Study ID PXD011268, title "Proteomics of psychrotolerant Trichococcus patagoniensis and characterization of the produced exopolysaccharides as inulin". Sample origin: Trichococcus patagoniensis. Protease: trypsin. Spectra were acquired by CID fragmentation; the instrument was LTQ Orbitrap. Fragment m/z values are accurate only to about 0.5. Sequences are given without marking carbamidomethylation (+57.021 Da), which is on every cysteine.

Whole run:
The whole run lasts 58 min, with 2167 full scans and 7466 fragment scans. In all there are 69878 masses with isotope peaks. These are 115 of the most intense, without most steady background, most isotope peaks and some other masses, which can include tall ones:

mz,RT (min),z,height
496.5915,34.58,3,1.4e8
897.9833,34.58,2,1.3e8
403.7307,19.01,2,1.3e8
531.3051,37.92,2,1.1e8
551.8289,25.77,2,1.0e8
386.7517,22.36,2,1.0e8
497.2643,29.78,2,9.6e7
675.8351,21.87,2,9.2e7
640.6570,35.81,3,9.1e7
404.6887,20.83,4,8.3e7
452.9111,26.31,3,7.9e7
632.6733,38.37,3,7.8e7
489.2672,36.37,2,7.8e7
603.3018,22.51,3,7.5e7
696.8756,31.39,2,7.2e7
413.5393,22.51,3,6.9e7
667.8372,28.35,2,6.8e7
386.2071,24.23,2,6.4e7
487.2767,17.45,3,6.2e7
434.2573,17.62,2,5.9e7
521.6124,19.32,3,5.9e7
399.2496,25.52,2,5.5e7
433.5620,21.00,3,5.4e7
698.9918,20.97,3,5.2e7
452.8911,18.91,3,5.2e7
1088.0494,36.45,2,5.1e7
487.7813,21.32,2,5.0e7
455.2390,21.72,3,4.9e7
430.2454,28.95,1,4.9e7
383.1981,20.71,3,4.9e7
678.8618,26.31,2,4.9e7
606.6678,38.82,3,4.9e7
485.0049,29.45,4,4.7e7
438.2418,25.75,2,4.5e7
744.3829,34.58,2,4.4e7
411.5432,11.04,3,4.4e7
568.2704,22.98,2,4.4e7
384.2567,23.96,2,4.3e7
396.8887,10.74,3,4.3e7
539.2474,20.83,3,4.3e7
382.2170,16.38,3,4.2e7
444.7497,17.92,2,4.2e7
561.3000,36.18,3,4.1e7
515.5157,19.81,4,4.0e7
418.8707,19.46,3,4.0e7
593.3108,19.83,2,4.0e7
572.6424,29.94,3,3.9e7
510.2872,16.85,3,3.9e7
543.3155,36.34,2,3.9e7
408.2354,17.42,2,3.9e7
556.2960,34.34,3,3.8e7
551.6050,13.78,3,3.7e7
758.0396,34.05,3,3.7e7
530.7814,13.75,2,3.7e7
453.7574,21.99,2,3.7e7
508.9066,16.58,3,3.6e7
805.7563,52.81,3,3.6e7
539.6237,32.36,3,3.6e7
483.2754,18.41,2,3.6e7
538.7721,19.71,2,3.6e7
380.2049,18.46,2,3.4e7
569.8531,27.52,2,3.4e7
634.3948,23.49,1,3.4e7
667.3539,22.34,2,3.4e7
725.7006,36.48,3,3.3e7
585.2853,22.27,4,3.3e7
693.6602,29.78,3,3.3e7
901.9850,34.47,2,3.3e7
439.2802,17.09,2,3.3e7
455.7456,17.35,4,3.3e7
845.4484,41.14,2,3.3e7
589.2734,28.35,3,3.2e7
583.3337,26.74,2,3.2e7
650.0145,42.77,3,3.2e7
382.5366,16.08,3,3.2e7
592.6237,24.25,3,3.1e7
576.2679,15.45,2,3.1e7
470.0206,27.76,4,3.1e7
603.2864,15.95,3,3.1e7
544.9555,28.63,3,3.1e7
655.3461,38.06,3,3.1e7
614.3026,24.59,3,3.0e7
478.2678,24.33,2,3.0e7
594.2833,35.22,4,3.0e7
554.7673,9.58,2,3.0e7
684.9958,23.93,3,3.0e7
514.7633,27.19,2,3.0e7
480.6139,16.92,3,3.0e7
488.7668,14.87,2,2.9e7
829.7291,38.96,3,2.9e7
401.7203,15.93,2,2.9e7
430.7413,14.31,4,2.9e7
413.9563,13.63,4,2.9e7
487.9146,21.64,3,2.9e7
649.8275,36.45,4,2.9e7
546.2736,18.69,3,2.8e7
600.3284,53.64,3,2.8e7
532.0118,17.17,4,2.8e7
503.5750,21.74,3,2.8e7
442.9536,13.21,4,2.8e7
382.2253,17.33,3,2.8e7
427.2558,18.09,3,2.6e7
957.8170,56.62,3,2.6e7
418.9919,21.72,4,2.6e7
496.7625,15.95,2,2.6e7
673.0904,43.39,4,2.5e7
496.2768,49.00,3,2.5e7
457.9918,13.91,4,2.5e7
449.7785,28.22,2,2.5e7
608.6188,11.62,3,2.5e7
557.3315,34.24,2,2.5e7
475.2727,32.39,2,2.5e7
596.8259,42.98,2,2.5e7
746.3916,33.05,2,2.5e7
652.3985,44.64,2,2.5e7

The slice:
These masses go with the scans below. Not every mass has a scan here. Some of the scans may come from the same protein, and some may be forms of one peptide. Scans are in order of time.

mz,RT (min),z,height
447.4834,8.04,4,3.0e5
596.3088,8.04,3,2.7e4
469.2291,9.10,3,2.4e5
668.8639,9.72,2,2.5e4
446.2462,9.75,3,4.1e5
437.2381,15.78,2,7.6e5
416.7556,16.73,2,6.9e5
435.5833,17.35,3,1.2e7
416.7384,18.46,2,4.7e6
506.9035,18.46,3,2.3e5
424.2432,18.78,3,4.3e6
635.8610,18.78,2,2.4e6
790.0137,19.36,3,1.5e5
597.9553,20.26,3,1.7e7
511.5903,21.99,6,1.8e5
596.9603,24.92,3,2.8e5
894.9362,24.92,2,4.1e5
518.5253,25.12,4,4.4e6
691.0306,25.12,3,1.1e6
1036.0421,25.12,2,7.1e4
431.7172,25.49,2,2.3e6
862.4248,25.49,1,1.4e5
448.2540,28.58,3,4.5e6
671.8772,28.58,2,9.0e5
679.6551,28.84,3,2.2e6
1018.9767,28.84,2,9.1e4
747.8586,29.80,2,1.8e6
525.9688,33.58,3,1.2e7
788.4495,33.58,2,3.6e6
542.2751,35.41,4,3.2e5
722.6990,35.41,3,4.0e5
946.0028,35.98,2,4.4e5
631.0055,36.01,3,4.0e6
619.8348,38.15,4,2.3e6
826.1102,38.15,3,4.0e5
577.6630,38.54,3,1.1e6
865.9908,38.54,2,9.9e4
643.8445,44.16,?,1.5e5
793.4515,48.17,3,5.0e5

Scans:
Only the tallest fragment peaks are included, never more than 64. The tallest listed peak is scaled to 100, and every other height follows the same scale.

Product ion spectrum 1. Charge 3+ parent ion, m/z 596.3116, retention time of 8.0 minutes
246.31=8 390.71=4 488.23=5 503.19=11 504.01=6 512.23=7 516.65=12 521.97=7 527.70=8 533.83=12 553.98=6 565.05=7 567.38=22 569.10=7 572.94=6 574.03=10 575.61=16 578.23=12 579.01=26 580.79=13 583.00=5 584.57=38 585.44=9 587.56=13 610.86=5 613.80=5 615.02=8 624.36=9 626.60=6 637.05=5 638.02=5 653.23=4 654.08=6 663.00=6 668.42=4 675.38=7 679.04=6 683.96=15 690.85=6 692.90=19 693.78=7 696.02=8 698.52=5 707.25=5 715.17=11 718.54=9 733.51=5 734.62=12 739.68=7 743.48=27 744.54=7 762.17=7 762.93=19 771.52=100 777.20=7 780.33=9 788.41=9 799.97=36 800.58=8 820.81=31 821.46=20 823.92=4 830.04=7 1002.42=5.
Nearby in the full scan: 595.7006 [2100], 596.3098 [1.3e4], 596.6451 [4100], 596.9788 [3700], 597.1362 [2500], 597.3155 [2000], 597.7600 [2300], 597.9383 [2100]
Top hit: STLTHSKHDNKYEVK - 0.99
Explained peaks:
246.31  y2
780.33  y6
516.65  y8^2+
580.79  y9^2+
624.36  y10^2+
692.90  y11^2+
743.48  y12^2+
799.97  y13^2+
533.83  y13^3+
567.38  y14^3+
771.52  b13^2+
820.81  b14^2+
683.96  y11-H2O^2+

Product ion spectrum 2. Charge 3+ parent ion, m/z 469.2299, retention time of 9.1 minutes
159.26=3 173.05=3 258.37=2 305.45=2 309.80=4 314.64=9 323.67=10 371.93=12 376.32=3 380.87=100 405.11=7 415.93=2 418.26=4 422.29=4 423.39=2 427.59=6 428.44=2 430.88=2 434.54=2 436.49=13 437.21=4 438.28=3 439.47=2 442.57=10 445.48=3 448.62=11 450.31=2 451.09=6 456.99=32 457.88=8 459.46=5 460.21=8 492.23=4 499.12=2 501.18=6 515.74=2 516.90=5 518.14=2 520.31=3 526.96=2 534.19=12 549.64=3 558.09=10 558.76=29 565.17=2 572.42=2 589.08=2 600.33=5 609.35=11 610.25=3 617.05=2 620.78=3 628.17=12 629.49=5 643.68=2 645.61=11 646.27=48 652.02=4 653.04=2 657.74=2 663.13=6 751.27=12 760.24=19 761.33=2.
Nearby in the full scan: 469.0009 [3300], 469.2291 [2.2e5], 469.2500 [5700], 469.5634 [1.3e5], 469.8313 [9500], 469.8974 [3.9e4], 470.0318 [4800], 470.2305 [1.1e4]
Top hit: no reliable match

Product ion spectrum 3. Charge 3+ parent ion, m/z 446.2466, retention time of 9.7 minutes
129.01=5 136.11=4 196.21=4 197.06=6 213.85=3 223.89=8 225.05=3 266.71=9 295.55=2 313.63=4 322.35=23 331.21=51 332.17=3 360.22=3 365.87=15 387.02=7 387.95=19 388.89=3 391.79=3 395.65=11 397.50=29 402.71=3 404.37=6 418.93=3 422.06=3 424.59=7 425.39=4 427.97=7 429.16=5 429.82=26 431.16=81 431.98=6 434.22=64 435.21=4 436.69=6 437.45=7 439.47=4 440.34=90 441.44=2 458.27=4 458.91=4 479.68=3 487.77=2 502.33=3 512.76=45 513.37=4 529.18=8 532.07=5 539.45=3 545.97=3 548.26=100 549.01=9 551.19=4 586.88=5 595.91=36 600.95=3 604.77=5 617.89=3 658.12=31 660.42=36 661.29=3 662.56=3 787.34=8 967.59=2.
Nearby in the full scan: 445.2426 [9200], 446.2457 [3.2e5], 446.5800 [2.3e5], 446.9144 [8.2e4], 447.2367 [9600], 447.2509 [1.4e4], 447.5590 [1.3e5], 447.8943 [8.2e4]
Top hit: QIAYAEEKTRK - 0.99
Explained peaks:
404.37  y3
266.71  y4^2+
331.21  y5^2+
395.65  y6^2+
431.16  y7^2+
512.76  y8^2+
548.26  y9^2+
365.87  y9^3+
595.91  b10^2+
322.35  y5-H2O^2+
787.34  b7-H2O
397.50  b10^3+ or y10-H2O^3+
440.34  precursor-H2O^3+
136.11  imm Y

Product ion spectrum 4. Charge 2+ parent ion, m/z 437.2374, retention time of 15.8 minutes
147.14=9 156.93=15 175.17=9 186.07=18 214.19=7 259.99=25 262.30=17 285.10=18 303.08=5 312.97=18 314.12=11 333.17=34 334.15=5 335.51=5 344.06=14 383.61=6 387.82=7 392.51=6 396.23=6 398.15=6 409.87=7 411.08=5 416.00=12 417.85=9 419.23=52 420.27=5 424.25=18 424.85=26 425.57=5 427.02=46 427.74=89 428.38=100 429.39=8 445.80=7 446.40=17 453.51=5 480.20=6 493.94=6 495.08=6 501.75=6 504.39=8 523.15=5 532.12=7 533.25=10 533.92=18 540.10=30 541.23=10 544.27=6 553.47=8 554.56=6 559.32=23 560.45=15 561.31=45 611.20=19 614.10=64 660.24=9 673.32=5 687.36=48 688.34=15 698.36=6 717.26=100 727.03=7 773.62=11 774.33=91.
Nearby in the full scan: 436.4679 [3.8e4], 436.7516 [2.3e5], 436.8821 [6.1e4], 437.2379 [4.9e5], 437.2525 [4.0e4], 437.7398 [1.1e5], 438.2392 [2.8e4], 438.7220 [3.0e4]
Top hit: VGGVDADIK - 0.99
Explained peaks:
147.14  y1
259.99  y2
561.31  y5
660.24  y6
717.26  y7
774.33  y8
156.93  b2
312.97  b4
614.10  b7
186.07  a3
428.38  precursor-H2O^2+

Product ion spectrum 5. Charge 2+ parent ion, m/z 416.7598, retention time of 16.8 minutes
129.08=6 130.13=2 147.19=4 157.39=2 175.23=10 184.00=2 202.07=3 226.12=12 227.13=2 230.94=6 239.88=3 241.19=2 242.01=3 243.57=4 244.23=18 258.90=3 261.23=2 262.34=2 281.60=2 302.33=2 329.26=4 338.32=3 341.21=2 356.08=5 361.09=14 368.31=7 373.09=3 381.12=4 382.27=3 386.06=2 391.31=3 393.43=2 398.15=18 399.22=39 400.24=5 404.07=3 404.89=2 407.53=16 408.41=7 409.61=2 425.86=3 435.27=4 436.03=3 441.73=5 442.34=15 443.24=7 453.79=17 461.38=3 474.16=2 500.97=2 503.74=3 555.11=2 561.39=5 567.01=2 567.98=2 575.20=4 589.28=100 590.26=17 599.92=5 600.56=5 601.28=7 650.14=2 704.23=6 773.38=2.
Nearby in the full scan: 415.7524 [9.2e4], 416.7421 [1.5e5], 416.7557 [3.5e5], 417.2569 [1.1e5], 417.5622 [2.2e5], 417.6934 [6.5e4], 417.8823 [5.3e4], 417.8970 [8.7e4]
Top hit: RTAIFPK - 0.99
Explained peaks:
147.19  y1
244.23  y2
391.31  y3
329.26  b3
442.34  b4
589.28  b5
226.12  y2-H2O
407.53  precursor-H2O^2+
590.26  b5 isotope

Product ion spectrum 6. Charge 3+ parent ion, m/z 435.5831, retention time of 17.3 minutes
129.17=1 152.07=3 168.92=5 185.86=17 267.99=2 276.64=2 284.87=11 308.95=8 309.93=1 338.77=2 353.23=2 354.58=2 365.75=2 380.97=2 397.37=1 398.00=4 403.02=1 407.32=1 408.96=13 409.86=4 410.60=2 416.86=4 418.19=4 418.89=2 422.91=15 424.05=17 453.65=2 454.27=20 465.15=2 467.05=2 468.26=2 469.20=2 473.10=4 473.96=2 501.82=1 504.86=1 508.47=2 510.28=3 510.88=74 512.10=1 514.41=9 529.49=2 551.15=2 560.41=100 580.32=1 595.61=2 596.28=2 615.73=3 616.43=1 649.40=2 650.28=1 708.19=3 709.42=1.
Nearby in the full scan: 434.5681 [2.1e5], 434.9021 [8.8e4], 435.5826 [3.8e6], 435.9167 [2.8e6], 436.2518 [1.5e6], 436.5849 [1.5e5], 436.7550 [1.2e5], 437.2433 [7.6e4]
Top hit: RKLTPLEEYR - 0.75; another sequence or form - 0.25
Explained peaks:
467.05  y3
454.27  y7^2+
510.88  y8^2+
284.87  b2
398.00  b3

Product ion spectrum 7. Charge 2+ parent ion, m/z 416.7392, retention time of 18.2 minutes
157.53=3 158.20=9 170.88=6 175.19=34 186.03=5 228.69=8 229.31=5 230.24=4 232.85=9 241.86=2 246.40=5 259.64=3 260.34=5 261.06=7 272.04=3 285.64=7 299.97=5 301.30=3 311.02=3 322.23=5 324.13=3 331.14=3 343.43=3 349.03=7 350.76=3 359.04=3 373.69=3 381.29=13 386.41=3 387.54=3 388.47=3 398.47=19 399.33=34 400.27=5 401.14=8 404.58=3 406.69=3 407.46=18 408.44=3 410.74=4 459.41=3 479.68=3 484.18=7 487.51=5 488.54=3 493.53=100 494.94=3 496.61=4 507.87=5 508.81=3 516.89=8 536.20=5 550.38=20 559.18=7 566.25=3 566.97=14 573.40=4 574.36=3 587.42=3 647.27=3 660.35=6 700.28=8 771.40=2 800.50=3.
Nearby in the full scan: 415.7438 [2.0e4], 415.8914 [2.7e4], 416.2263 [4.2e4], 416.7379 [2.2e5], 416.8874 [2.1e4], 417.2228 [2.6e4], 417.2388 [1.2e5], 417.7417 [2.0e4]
Top hit: no confident match

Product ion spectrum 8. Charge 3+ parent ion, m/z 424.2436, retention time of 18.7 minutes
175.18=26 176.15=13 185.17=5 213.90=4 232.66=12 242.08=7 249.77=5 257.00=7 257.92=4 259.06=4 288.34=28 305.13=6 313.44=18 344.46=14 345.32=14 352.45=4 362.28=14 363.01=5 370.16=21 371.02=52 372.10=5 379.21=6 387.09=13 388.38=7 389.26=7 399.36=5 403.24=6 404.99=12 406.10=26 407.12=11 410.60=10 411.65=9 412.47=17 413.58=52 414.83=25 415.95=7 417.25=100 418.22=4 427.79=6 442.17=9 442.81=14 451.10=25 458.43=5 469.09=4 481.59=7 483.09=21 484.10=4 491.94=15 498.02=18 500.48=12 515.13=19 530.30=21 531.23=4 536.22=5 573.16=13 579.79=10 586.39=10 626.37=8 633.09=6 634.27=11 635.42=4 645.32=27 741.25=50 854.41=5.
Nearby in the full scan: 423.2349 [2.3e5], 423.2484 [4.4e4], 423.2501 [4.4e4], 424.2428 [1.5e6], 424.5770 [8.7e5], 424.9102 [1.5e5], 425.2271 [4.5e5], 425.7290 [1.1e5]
Top hit: KLQQQDIELR - 0.99
Explained peaks:
175.18  y1
288.34  y2
417.25  y3
530.30  y4
645.32  y5
387.09  y6^2+
451.10  y7^2+
515.13  y8^2+
242.08  b2
370.16  b3
249.77  b4^2+
626.37  b5
741.25  b6
371.02  b6^2+
854.41  b7
427.79  b7^2+
362.28  b6-H2O^2+
418.22  y3 isotope
531.23  y4 isotope

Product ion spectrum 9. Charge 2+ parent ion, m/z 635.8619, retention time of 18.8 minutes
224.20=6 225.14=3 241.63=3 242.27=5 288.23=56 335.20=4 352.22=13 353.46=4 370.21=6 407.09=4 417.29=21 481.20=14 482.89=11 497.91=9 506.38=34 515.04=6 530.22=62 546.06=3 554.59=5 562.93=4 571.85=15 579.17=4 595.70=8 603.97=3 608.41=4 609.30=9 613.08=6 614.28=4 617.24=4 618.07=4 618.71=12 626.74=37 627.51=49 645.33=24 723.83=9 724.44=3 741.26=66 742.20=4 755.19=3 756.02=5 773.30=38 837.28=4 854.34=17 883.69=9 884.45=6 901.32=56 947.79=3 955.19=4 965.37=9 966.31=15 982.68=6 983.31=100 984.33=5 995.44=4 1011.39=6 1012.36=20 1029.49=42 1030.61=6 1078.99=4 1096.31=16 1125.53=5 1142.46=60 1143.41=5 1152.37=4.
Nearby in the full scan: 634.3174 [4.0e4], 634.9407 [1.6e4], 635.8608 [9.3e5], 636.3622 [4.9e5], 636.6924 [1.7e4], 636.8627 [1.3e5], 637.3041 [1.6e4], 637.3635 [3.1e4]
The same neutral mass as scan 8, in a different charge state and at about the same time. Shared peaks include scan 8's b2, b3, b6, b7, y2, y3, y4 and y5.
Top hit: KLQQQDIELR - 0.99
Explained peaks:
288.23  y2
417.29  y3
530.22  y4
645.33  y5
773.30  y6
901.32  y7
1029.49  y8
1142.46  y9
571.85  y9^2+
242.27  b2
370.21  b3
497.91  b4
741.26  b6
854.34  b7
983.31  b8
1096.31  b9
755.19  y6-H2O
1011.39  y8-H2O
1012.36  y8-NH3
1125.53  y9-NH3
224.20  b2-H2O
352.22  b3-H2O
481.20  b4-NH3
609.30  b5-NH3
837.28  b7-NH3
965.37  b8-H2O
966.31  b8-NH3
626.74  precursor-H2O^2+
742.20  b6 isotope
984.33  b8 isotope
1030.61  y8 isotope
1143.41  y9 isotope

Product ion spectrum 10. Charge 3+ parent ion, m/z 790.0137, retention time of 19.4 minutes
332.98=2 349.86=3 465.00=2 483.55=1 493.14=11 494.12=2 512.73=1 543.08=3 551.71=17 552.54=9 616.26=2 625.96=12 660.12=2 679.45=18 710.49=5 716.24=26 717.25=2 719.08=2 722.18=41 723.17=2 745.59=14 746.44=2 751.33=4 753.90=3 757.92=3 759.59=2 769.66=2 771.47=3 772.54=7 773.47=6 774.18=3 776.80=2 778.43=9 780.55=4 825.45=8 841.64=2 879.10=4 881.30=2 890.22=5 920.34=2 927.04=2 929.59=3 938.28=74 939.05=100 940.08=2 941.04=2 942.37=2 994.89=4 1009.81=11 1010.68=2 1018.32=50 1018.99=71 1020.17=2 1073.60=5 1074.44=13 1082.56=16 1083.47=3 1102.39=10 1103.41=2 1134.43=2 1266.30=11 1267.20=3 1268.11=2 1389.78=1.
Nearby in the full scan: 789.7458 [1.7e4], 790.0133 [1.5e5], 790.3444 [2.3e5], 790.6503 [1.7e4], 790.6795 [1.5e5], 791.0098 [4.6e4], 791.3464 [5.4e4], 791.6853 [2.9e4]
Top hit: GFQCPECGNTDPQTCDVVKR - 0.99
Explained peaks:
1102.39  y9
551.71  y9^2+
745.59  y13^2+
825.45  y14^2+
938.28  y16^2+
625.96  y16^3+
1018.32  y17^2+
679.45  y17^3+
1082.56  y18^2+
722.18  y18^3+
493.14  b4
719.08  b6
879.10  b7
1266.30  b11
1009.81  y17-NH3^2+ or y17-H2O^2+
494.12  b4 isotope
1103.41  y9 isotope
1267.20  b11 isotope

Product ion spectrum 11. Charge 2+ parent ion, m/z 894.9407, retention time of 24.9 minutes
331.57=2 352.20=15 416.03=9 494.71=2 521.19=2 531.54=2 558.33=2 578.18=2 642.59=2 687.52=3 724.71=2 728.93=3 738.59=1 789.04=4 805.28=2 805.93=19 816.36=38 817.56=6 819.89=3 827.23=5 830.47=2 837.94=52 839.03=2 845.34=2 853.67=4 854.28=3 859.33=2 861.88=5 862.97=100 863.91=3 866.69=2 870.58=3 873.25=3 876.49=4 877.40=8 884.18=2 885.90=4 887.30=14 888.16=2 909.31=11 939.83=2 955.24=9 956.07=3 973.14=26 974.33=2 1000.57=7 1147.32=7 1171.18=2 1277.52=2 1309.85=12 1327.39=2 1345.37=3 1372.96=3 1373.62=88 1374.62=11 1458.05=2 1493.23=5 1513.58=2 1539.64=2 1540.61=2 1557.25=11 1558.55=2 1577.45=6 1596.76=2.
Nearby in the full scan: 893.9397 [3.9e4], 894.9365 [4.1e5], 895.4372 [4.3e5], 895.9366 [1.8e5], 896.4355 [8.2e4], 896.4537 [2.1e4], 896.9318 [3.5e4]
Top hit: GGPGM(+15.99)PEM(+15.99)LAPTSSIVGR - 0.99
Explained peaks:
816.36  y8
887.30  y9
1000.57  y10
1147.32  y11
1373.62  y13
1577.45  y15
837.94  y16^2+
416.03  b5
789.04  b8
973.14  b10
1171.18  b12
1345.37  b14
884.18  b9-H2O
955.24  b10-H2O
1327.39  b14-H2O
885.90  precursor-H2O^2+
817.56  y8 isotope
888.16  y9 isotope
956.07  b10-H2O isotope
974.33  b10 isotope
1374.62  y13 isotope

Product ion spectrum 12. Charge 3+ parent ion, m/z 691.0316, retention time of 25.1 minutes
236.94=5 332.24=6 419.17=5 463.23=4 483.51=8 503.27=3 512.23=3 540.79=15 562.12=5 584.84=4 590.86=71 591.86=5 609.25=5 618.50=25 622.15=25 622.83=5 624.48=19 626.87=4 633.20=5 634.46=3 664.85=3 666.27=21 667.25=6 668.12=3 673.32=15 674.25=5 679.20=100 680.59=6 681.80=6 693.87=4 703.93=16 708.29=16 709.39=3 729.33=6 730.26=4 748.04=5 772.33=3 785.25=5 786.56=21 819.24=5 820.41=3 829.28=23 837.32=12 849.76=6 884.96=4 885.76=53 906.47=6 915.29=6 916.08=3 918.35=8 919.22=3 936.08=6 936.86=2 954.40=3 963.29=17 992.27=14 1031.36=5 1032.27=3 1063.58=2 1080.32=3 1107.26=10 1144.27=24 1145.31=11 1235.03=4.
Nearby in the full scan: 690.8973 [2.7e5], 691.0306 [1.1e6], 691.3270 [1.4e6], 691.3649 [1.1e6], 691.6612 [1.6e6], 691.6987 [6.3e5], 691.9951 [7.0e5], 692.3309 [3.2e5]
Top hit: EATPTNAPILYQHGAFGKR - 0.99
Explained peaks:
772.33  y7
1063.58  y9
693.87  y12^2+
729.33  y13^2+
786.56  y14^2+
837.32  y15^2+
885.76  y16^2+
590.86  y16^3+
936.08  y17^2+
624.48  y17^3+
884.96  b17^2+
618.50  y17-H2O^3+ or y6-NH3

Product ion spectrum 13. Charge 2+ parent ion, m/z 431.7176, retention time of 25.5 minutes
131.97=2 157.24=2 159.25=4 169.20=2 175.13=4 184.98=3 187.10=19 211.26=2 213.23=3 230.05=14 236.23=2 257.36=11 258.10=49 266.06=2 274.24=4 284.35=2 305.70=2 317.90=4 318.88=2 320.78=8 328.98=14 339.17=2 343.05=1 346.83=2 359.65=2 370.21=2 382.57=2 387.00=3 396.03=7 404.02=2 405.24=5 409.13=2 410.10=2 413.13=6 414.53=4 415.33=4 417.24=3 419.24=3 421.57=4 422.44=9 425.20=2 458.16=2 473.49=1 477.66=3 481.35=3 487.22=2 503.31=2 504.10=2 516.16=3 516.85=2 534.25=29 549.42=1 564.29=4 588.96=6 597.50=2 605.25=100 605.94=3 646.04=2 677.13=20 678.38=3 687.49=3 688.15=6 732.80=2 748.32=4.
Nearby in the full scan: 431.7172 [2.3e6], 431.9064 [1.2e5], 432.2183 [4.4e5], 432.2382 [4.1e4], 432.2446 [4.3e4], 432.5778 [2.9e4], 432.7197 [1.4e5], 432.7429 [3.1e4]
Top hit: AWAEMVR - 0.99
Explained peaks:
175.13  y1
274.24  y2
405.24  y3
534.25  y4
605.25  y5
258.10  b2
328.98  b3
516.16  y4-H2O
230.05  a2
422.44  precursor-H2O^2+

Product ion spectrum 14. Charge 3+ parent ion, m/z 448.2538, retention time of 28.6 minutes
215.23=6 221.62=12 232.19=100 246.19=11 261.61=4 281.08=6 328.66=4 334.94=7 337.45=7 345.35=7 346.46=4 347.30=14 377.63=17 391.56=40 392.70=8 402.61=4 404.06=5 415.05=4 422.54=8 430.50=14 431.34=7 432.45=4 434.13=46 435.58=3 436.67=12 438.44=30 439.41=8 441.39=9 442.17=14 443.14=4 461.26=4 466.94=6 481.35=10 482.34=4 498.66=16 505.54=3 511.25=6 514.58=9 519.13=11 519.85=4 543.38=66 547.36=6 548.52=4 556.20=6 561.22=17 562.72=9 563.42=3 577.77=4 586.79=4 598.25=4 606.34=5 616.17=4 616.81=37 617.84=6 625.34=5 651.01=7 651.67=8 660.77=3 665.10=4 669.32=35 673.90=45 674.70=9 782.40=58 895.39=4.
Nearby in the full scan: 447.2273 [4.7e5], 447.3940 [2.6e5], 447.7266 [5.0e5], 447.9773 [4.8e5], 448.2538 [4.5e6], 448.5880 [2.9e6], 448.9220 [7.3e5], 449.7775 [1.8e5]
Top hit: GLGRDVALITDGR - 0.99
Explained peaks:
232.19  y2
347.30  y3
561.22  y5
586.79  y11^2+
598.25  b6
669.32  b7
782.40  b8
895.39  b9
498.66  b10^2+
481.35  b5-H2O
391.56  b8^2+ or y11^3+
442.17  precursor-H2O^3+
482.34  b5-H2O isotope

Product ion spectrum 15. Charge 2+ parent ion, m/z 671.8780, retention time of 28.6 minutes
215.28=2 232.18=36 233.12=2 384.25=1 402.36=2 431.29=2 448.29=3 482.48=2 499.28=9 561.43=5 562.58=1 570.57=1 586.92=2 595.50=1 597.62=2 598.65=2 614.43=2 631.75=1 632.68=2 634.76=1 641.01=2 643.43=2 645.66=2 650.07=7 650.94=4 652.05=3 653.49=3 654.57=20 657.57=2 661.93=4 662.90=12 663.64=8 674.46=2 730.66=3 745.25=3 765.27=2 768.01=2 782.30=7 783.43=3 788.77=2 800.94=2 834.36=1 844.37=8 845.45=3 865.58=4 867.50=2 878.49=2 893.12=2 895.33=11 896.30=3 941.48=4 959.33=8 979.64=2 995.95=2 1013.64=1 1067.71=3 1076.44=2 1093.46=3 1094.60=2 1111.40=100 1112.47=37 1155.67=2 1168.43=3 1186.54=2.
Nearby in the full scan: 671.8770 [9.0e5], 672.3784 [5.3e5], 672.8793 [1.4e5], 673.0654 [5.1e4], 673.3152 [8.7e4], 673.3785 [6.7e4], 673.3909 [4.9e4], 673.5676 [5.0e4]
Same neutral mass as scan 14, at another charge and at about the same time. Recurring here: that scan's b8, b9, y2 and y11^2+.
Top hit: GLGRDVALITDGR - 0.99
Explained peaks:
232.18  y2
745.25  y7
844.37  y8
959.33  y9
586.92  y11^2+
499.28  b5
782.30  b8
895.33  b9
1111.40  b11
1168.43  b12
941.48  y9-H2O
765.27  b8-NH3
1093.46  b11-H2O
867.50  a9
662.90  precursor-H2O^2+
663.64  precursor-NH3^2+
783.43  b8 isotope
845.45  y8 isotope
896.30  b9 isotope
1094.60  b11-H2O isotope
1112.47  b11 isotope

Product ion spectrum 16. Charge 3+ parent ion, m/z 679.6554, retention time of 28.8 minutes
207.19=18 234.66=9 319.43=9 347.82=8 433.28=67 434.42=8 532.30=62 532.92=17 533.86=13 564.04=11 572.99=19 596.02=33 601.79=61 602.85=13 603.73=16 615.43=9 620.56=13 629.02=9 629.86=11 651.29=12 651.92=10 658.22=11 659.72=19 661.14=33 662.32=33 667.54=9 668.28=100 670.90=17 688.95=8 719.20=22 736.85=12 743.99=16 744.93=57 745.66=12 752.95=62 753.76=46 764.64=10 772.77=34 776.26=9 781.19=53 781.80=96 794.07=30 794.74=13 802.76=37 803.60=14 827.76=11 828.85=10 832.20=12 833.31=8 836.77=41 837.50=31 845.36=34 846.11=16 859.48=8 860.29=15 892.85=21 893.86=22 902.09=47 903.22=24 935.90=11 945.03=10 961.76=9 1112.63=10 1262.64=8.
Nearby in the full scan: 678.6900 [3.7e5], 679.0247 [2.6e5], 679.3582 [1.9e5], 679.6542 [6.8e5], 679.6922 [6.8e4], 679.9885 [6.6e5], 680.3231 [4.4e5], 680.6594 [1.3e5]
Top hit: SFLQGWKDENGNEVNSGR - 0.99
Explained peaks:
433.28  y4
532.30  y5
661.14  y6
832.20  y8
596.02  y11^2+
659.72  y12^2+
752.95  y13^2+
781.80  y14^2+
845.36  y15^2+
564.04  y15^3+
902.09  y16^2+
601.79  y16^3+
719.20  b6
603.73  b10^2+
1262.64  b11
688.95  b12^2+
802.76  b14^2+
860.29  b15^2+
207.19  a2
434.42  y4 isotope
833.31  y8 isotope

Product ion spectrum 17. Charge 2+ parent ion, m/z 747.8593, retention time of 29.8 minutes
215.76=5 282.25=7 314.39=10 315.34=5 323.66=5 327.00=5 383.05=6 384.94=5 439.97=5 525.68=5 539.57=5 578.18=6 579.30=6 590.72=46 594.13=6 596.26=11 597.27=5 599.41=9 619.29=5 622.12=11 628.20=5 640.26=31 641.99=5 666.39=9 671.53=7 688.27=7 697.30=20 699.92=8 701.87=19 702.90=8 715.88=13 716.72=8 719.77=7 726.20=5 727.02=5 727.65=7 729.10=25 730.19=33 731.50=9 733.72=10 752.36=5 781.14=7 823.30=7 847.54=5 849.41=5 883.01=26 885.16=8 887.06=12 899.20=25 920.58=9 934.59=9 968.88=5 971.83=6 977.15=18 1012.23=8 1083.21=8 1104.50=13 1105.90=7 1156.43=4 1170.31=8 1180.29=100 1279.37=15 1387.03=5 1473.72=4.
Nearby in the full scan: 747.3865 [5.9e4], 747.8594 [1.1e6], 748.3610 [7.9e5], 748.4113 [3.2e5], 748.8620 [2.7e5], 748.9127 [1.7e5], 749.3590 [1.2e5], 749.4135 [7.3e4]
Top hit: TNVPAIFCSGGPM(+15.99)K - 0.99
Explained peaks:
899.20  y8
1012.23  y9
1083.21  y10
1180.29  y11
590.72  y11^2+
1279.37  y12
640.26  y12^2+
697.30  y13^2+
215.76  b2
596.26  b6
1104.50  b11
578.18  b6-H2O
726.20  b7-NH3
885.16  b8-H2O
597.27  b6 isotope

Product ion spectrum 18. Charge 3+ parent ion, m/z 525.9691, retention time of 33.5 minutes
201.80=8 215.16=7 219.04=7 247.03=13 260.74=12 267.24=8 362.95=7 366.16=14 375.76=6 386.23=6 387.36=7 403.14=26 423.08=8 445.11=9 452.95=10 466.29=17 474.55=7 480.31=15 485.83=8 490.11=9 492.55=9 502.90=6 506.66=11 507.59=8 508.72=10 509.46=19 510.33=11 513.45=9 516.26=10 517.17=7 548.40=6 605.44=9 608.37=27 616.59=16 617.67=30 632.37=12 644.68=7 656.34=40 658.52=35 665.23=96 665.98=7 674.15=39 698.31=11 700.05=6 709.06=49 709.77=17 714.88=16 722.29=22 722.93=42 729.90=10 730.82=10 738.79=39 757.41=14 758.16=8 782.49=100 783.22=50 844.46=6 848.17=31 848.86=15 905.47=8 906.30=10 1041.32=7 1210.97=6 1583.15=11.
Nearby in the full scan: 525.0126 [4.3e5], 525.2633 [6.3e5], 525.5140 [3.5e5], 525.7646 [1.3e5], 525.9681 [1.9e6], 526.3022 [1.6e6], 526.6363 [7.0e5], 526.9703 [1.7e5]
Top hit: VFNTIRDLTAGVAAK - 0.99
Explained peaks:
516.26  y6
423.08  y9^2+
608.37  y12^2+
665.23  y13^2+
738.79  y14^2+
247.03  b2
480.31  b8^2+
644.68  b12^2+
656.34  y13-H2O^2+
729.90  y14-H2O^2+
219.04  a2
366.16  y8^2+ or b6^2+
445.11  y5 or b4-NH3

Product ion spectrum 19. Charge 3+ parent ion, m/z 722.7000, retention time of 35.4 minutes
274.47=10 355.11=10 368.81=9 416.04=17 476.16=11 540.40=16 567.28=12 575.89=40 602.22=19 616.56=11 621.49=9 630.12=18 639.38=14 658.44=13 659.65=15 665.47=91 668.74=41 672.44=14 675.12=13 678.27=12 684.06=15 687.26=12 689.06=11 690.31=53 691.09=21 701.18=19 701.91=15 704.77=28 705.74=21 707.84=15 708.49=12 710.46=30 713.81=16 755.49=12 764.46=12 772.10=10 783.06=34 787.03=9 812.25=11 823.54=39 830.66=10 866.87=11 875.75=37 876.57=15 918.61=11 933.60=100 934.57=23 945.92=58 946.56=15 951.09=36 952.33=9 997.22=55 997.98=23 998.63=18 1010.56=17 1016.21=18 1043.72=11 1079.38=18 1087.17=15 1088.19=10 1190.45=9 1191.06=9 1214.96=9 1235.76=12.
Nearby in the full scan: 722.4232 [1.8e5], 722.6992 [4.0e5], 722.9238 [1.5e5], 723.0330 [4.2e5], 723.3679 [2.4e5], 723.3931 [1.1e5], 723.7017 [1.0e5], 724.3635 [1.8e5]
Top hit: TAKDWVEGEAKQIAYAEEK - 0.99
Explained peaks:
476.16  y4
710.46  y6
823.54  y7
951.09  y8
1079.38  y9
540.40  y9^2+
575.89  y10^2+
668.74  y12^2+
783.06  y14^2+
875.75  y15^2+
933.60  y16^2+
997.22  y17^2+
665.47  y17^3+
689.06  y18^3+
416.04  b4
602.22  b5
701.18  b6
1016.21  b9
1087.17  b10
672.44  b12^2+
764.46  b14^2+
945.92  b17^2+
1010.56  b18^2+
812.25  b7-H2O
1088.19  b10 isotope

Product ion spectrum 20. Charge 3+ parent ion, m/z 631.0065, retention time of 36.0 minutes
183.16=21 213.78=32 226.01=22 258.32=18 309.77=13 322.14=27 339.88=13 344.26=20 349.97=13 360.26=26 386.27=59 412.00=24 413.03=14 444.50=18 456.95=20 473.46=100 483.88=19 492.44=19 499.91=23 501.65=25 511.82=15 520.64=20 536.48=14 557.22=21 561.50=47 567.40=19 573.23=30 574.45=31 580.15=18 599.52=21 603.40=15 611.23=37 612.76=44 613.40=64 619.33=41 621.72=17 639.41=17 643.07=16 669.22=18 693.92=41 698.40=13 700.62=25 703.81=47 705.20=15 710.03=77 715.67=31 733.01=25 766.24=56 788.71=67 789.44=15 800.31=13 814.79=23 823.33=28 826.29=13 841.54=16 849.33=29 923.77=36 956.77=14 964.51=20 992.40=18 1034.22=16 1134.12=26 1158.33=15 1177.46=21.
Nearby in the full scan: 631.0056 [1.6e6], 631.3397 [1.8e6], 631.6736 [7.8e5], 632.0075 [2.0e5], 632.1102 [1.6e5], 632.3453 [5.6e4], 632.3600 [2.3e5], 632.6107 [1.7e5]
Top hit: GYQLVQEKTEELLNAR - 0.90
Explained peaks:
360.26  y3
473.46  y4
561.50  b5
710.03  b12^2+
580.15  b10-H2O^2+
814.79  b14-H2O^2+
444.50  y11^3+ or b4-H2O
715.67  y6 or y12^2+

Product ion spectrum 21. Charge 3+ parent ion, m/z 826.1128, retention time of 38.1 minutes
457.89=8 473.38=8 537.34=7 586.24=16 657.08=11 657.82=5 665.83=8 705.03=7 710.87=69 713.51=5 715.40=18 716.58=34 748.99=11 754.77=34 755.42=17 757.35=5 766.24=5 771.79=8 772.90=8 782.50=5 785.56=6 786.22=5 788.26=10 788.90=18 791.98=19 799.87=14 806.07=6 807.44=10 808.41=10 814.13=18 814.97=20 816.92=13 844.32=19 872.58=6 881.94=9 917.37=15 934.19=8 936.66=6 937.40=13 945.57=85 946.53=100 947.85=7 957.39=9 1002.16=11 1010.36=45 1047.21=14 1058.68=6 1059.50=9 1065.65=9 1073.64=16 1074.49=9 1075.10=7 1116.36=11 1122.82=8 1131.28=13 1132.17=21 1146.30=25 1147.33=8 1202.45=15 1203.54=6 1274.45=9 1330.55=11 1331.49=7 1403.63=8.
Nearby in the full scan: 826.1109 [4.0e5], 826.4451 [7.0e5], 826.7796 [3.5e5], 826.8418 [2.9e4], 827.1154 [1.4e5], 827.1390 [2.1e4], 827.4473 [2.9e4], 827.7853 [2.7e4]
Top hit: LTDQKGYQLVQEKTEELLNAR - 0.99
Explained peaks:
844.32  y7
945.57  y8
1073.64  y9
537.34  y9^2+
1202.45  y10
1330.55  y11
665.83  y11^2+
771.79  y13^2+
1010.36  y17^2+
716.58  y18^3+
1131.28  y19^2+
754.77  y19^3+
934.19  b8
1146.30  b10
1274.45  b11
1403.63  b12
766.24  b13^2+
816.92  b14^2+
881.94  b15^2+
1059.50  b18^2+
1116.36  b19^2+
757.35  b13-H2O^2+
586.24  y5 or b5
715.40  y6 or y12^2+
788.26  b7-H2O or y20^3+
917.37  y15^2+ or b8-NH3
1074.49  y9 isotope
1147.33  b10 isotope
1203.54  y10 isotope
1331.49  y11 isotope

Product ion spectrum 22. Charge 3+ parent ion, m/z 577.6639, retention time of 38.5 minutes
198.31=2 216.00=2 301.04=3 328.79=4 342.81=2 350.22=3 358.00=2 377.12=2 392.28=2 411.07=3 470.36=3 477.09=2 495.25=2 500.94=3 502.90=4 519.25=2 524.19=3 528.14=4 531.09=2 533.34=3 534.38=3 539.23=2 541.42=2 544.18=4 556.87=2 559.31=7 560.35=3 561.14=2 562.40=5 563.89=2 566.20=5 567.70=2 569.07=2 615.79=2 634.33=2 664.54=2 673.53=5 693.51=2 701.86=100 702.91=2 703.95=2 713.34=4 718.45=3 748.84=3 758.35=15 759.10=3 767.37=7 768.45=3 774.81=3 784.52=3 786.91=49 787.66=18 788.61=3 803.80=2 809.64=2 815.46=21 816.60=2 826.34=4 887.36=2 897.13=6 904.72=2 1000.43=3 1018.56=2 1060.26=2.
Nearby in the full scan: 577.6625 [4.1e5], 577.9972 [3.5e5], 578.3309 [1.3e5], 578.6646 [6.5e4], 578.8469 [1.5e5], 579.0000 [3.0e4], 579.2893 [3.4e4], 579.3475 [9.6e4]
Top hit: TGGLGDVAYALPKELVK - 0.99
Explained peaks:
713.34  y6
826.34  y7
1060.26  y9
566.20  y10^2+
615.79  y11^2+
701.86  y13^2+
758.35  y14^2+
786.91  y15^2+
815.46  y16^2+
216.00  b3
500.94  b6

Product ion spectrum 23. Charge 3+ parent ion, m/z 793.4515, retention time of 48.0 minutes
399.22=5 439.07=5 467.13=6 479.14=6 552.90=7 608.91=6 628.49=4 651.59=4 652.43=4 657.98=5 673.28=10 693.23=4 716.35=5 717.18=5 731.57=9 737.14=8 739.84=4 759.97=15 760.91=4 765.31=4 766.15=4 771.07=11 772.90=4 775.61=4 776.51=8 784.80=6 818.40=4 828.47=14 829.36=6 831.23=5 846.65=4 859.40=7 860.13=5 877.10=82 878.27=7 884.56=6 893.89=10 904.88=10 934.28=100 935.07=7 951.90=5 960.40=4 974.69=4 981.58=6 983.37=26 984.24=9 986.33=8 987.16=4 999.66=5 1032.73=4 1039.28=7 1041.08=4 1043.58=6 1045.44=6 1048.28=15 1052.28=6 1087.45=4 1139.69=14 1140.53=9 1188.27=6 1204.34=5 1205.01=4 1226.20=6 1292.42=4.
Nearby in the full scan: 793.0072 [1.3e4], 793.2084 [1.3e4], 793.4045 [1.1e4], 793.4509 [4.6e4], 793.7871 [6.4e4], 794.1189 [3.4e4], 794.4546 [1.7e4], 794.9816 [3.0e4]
Top hit: LGLEVNPDIPLITSVGRLTDQK - 0.99
Explained peaks:
771.07  y14^2+
828.47  y15^2+
877.10  y16^2+
934.28  y17^2+
983.37  y18^2+
1048.28  y19^2+

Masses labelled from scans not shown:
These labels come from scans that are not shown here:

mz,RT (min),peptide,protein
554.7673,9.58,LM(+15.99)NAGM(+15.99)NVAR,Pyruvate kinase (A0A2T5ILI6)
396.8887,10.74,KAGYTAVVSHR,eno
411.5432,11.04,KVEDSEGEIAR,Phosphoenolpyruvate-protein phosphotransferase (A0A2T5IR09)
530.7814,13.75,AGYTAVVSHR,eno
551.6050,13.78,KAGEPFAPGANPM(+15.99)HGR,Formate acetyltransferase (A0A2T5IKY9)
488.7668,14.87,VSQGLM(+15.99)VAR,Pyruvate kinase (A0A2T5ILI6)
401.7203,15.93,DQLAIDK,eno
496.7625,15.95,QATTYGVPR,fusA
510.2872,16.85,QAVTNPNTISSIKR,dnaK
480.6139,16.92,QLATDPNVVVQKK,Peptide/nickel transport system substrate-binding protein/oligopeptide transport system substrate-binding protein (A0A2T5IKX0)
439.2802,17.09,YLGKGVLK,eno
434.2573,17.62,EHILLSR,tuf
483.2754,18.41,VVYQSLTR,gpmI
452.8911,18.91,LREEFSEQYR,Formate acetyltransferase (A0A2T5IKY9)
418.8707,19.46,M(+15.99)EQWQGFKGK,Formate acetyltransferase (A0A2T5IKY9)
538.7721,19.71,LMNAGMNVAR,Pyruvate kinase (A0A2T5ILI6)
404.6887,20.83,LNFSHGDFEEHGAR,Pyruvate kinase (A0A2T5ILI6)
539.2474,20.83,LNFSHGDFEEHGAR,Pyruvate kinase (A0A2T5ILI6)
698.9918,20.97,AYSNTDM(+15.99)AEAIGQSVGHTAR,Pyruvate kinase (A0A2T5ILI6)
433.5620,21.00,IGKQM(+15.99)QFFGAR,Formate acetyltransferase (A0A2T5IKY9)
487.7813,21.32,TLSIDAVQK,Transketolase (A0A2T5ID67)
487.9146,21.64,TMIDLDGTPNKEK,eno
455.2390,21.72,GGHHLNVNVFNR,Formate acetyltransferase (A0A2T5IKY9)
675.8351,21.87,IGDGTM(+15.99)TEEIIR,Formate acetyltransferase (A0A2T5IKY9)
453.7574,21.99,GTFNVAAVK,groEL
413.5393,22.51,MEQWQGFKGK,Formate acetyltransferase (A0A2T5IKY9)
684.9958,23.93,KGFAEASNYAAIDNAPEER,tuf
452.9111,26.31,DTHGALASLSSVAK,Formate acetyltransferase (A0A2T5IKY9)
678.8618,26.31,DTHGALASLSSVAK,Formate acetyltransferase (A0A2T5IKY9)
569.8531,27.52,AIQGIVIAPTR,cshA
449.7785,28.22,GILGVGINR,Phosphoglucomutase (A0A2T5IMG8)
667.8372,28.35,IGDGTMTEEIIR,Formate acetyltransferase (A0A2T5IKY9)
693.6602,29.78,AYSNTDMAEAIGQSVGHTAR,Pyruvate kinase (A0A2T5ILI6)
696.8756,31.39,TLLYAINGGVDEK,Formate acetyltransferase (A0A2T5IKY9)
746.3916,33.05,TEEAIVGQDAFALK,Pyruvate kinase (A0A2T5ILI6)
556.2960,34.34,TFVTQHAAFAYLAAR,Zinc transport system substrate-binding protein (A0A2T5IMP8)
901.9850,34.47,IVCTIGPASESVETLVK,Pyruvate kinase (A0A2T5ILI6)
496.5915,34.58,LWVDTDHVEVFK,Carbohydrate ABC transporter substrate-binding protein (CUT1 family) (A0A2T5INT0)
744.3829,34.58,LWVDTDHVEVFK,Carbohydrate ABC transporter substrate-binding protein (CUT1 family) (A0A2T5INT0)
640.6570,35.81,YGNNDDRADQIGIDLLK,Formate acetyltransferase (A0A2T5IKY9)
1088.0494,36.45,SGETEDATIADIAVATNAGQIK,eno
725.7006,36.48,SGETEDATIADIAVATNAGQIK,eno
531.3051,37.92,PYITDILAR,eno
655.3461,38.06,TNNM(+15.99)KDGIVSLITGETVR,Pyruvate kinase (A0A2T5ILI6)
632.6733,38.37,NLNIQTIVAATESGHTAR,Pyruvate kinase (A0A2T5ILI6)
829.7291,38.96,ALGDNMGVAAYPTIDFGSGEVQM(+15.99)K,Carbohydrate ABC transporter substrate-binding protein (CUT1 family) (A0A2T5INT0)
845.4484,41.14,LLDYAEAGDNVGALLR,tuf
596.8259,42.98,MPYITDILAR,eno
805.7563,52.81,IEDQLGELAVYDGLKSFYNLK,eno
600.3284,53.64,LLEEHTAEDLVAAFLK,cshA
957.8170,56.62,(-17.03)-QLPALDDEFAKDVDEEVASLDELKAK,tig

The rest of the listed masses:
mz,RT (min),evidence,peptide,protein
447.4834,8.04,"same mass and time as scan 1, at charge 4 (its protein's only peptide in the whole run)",STLTHSKHDNKYEVK,phosphoenolpyruvate carboxykinase (ATP) (A0A2T5ILM9) (rests on one peptide)
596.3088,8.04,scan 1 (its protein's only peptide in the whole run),STLTHSKHDNKYEVK,phosphoenolpyruvate carboxykinase (ATP) (A0A2T5ILM9) (rests on one peptide)
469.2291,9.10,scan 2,no label,-
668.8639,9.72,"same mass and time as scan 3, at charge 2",QIAYAEEKTRK,Ribonucleoside-triphosphate reductase class III catalytic subunit (A0A2T5IJN1)
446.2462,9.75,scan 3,QIAYAEEKTRK,Ribonucleoside-triphosphate reductase class III catalytic subunit (A0A2T5IJN1)
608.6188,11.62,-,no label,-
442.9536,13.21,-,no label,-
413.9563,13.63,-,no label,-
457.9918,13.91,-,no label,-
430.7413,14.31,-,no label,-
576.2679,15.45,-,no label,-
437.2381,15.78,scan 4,VGGVDADIK,ilvD
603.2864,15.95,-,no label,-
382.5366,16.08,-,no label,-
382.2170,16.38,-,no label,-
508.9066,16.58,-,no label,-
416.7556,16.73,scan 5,RTAIFPK,Ribonucleoside-triphosphate reductase class III catalytic subunit (A0A2T5IJN1)
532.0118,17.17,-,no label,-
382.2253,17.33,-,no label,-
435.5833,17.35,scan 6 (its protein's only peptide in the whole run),RKLTPLEEYR (uncertain),"Probable multidrug resistance protein NorM (A0A2T5IDD1), if the peptide is right (rests on one peptide)"
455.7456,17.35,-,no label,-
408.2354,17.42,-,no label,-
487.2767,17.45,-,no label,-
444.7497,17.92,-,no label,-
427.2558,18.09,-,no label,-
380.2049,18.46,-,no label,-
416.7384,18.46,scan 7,no label,-
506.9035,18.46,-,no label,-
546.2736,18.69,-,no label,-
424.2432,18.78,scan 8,KLQQQDIELR,Ribonucleoside-triphosphate reductase class III catalytic subunit (A0A2T5IJN1)
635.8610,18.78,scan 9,KLQQQDIELR,Ribonucleoside-triphosphate reductase class III catalytic subunit (A0A2T5IJN1)
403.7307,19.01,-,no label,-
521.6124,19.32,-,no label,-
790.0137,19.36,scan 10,GFQCPECGNTDPQTCDVVKR,Ribonucleoside-triphosphate reductase class III catalytic subunit (A0A2T5IJN1)
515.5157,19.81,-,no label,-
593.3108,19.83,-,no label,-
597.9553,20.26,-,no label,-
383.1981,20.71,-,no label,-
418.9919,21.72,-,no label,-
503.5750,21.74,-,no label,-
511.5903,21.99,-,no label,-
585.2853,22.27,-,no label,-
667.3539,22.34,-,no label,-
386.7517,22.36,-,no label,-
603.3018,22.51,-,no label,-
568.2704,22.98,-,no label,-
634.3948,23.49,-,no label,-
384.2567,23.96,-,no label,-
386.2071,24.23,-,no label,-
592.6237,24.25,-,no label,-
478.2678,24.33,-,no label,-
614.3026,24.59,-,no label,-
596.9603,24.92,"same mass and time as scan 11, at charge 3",GGPGM(+15.99)PEM(+15.99)LAPTSSIVGR,ilvD
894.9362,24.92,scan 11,GGPGM(+15.99)PEM(+15.99)LAPTSSIVGR,ilvD
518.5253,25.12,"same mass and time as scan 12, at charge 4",EATPTNAPILYQHGAFGKR,Ribonucleoside-triphosphate reductase class III catalytic subunit (A0A2T5IJN1)
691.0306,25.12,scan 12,EATPTNAPILYQHGAFGKR,Ribonucleoside-triphosphate reductase class III catalytic subunit (A0A2T5IJN1)
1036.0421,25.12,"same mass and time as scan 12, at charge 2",EATPTNAPILYQHGAFGKR,Ribonucleoside-triphosphate reductase class III catalytic subunit (A0A2T5IJN1)
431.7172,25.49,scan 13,AWAEMVR,glgA
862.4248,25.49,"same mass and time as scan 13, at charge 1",AWAEMVR,glgA
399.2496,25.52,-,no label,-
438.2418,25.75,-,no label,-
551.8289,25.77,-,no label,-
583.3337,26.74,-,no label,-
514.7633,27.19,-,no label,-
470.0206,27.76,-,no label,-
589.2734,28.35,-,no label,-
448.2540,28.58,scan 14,GLGRDVALITDGR,ilvD
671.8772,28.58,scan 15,GLGRDVALITDGR,ilvD
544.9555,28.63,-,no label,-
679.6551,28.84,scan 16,SFLQGWKDENGNEVNSGR,Ribonucleoside-triphosphate reductase class III catalytic subunit (A0A2T5IJN1)
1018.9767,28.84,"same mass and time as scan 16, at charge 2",SFLQGWKDENGNEVNSGR,Ribonucleoside-triphosphate reductase class III catalytic subunit (A0A2T5IJN1)
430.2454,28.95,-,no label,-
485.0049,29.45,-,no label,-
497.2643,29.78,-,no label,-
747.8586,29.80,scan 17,TNVPAIFCSGGPM(+15.99)K,ilvD
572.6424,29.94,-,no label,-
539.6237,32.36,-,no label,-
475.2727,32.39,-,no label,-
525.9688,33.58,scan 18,VFNTIRDLTAGVAAK,Ribonucleoside-triphosphate reductase class III catalytic subunit (A0A2T5IJN1)
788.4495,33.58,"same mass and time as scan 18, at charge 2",VFNTIRDLTAGVAAK,Ribonucleoside-triphosphate reductase class III catalytic subunit (A0A2T5IJN1)
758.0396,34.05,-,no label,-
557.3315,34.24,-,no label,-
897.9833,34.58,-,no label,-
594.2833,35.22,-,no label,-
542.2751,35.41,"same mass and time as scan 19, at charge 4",TAKDWVEGEAKQIAYAEEK,Ribonucleoside-triphosphate reductase class III catalytic subunit (A0A2T5IJN1)
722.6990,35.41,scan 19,TAKDWVEGEAKQIAYAEEK,Ribonucleoside-triphosphate reductase class III catalytic subunit (A0A2T5IJN1)
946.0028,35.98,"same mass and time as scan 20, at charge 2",GYQLVQEKTEELLNAR,glgA
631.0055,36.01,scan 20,GYQLVQEKTEELLNAR,glgA
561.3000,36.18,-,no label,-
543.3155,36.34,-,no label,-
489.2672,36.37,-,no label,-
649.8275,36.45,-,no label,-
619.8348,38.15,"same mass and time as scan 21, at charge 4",LTDQKGYQLVQEKTEELLNAR,glgA
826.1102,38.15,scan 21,LTDQKGYQLVQEKTEELLNAR,glgA
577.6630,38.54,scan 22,TGGLGDVAYALPKELVK,glgA
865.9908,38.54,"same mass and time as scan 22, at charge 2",TGGLGDVAYALPKELVK,glgA
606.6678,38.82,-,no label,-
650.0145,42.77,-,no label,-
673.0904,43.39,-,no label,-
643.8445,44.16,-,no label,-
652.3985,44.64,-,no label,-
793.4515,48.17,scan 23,LGLEVNPDIPLITSVGRLTDQK,glgA
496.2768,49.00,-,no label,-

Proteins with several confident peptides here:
- Scans 3, 5, 8, 9, 10, 12, 16, 18 and 19: 8 peptides of Ribonucleoside-triphosphate reductase class III catalytic subunit (C8U37_11194, A0A2T5IJN1). These scans cover residues 119-128, 150-164, 271-292, 350-356, 413-430, 478-496 and 685-704 of its 740 residues.
- Scans 4, 11, 14, 15 and 17: 4 peptides of Dihydroxy-acid dehydratase (ilvD, A0A2T5IPE6). These scans cover residues 135-148, 392-400 and 439-469 of its 565 residues.
- Scans 13, 20, 21, 22 and 23: 5 peptides of Glycogen synthase (glgA, A0A2T5IN53). These scans cover residues 16-32, 285-322 and 447-453 of its 479 residues.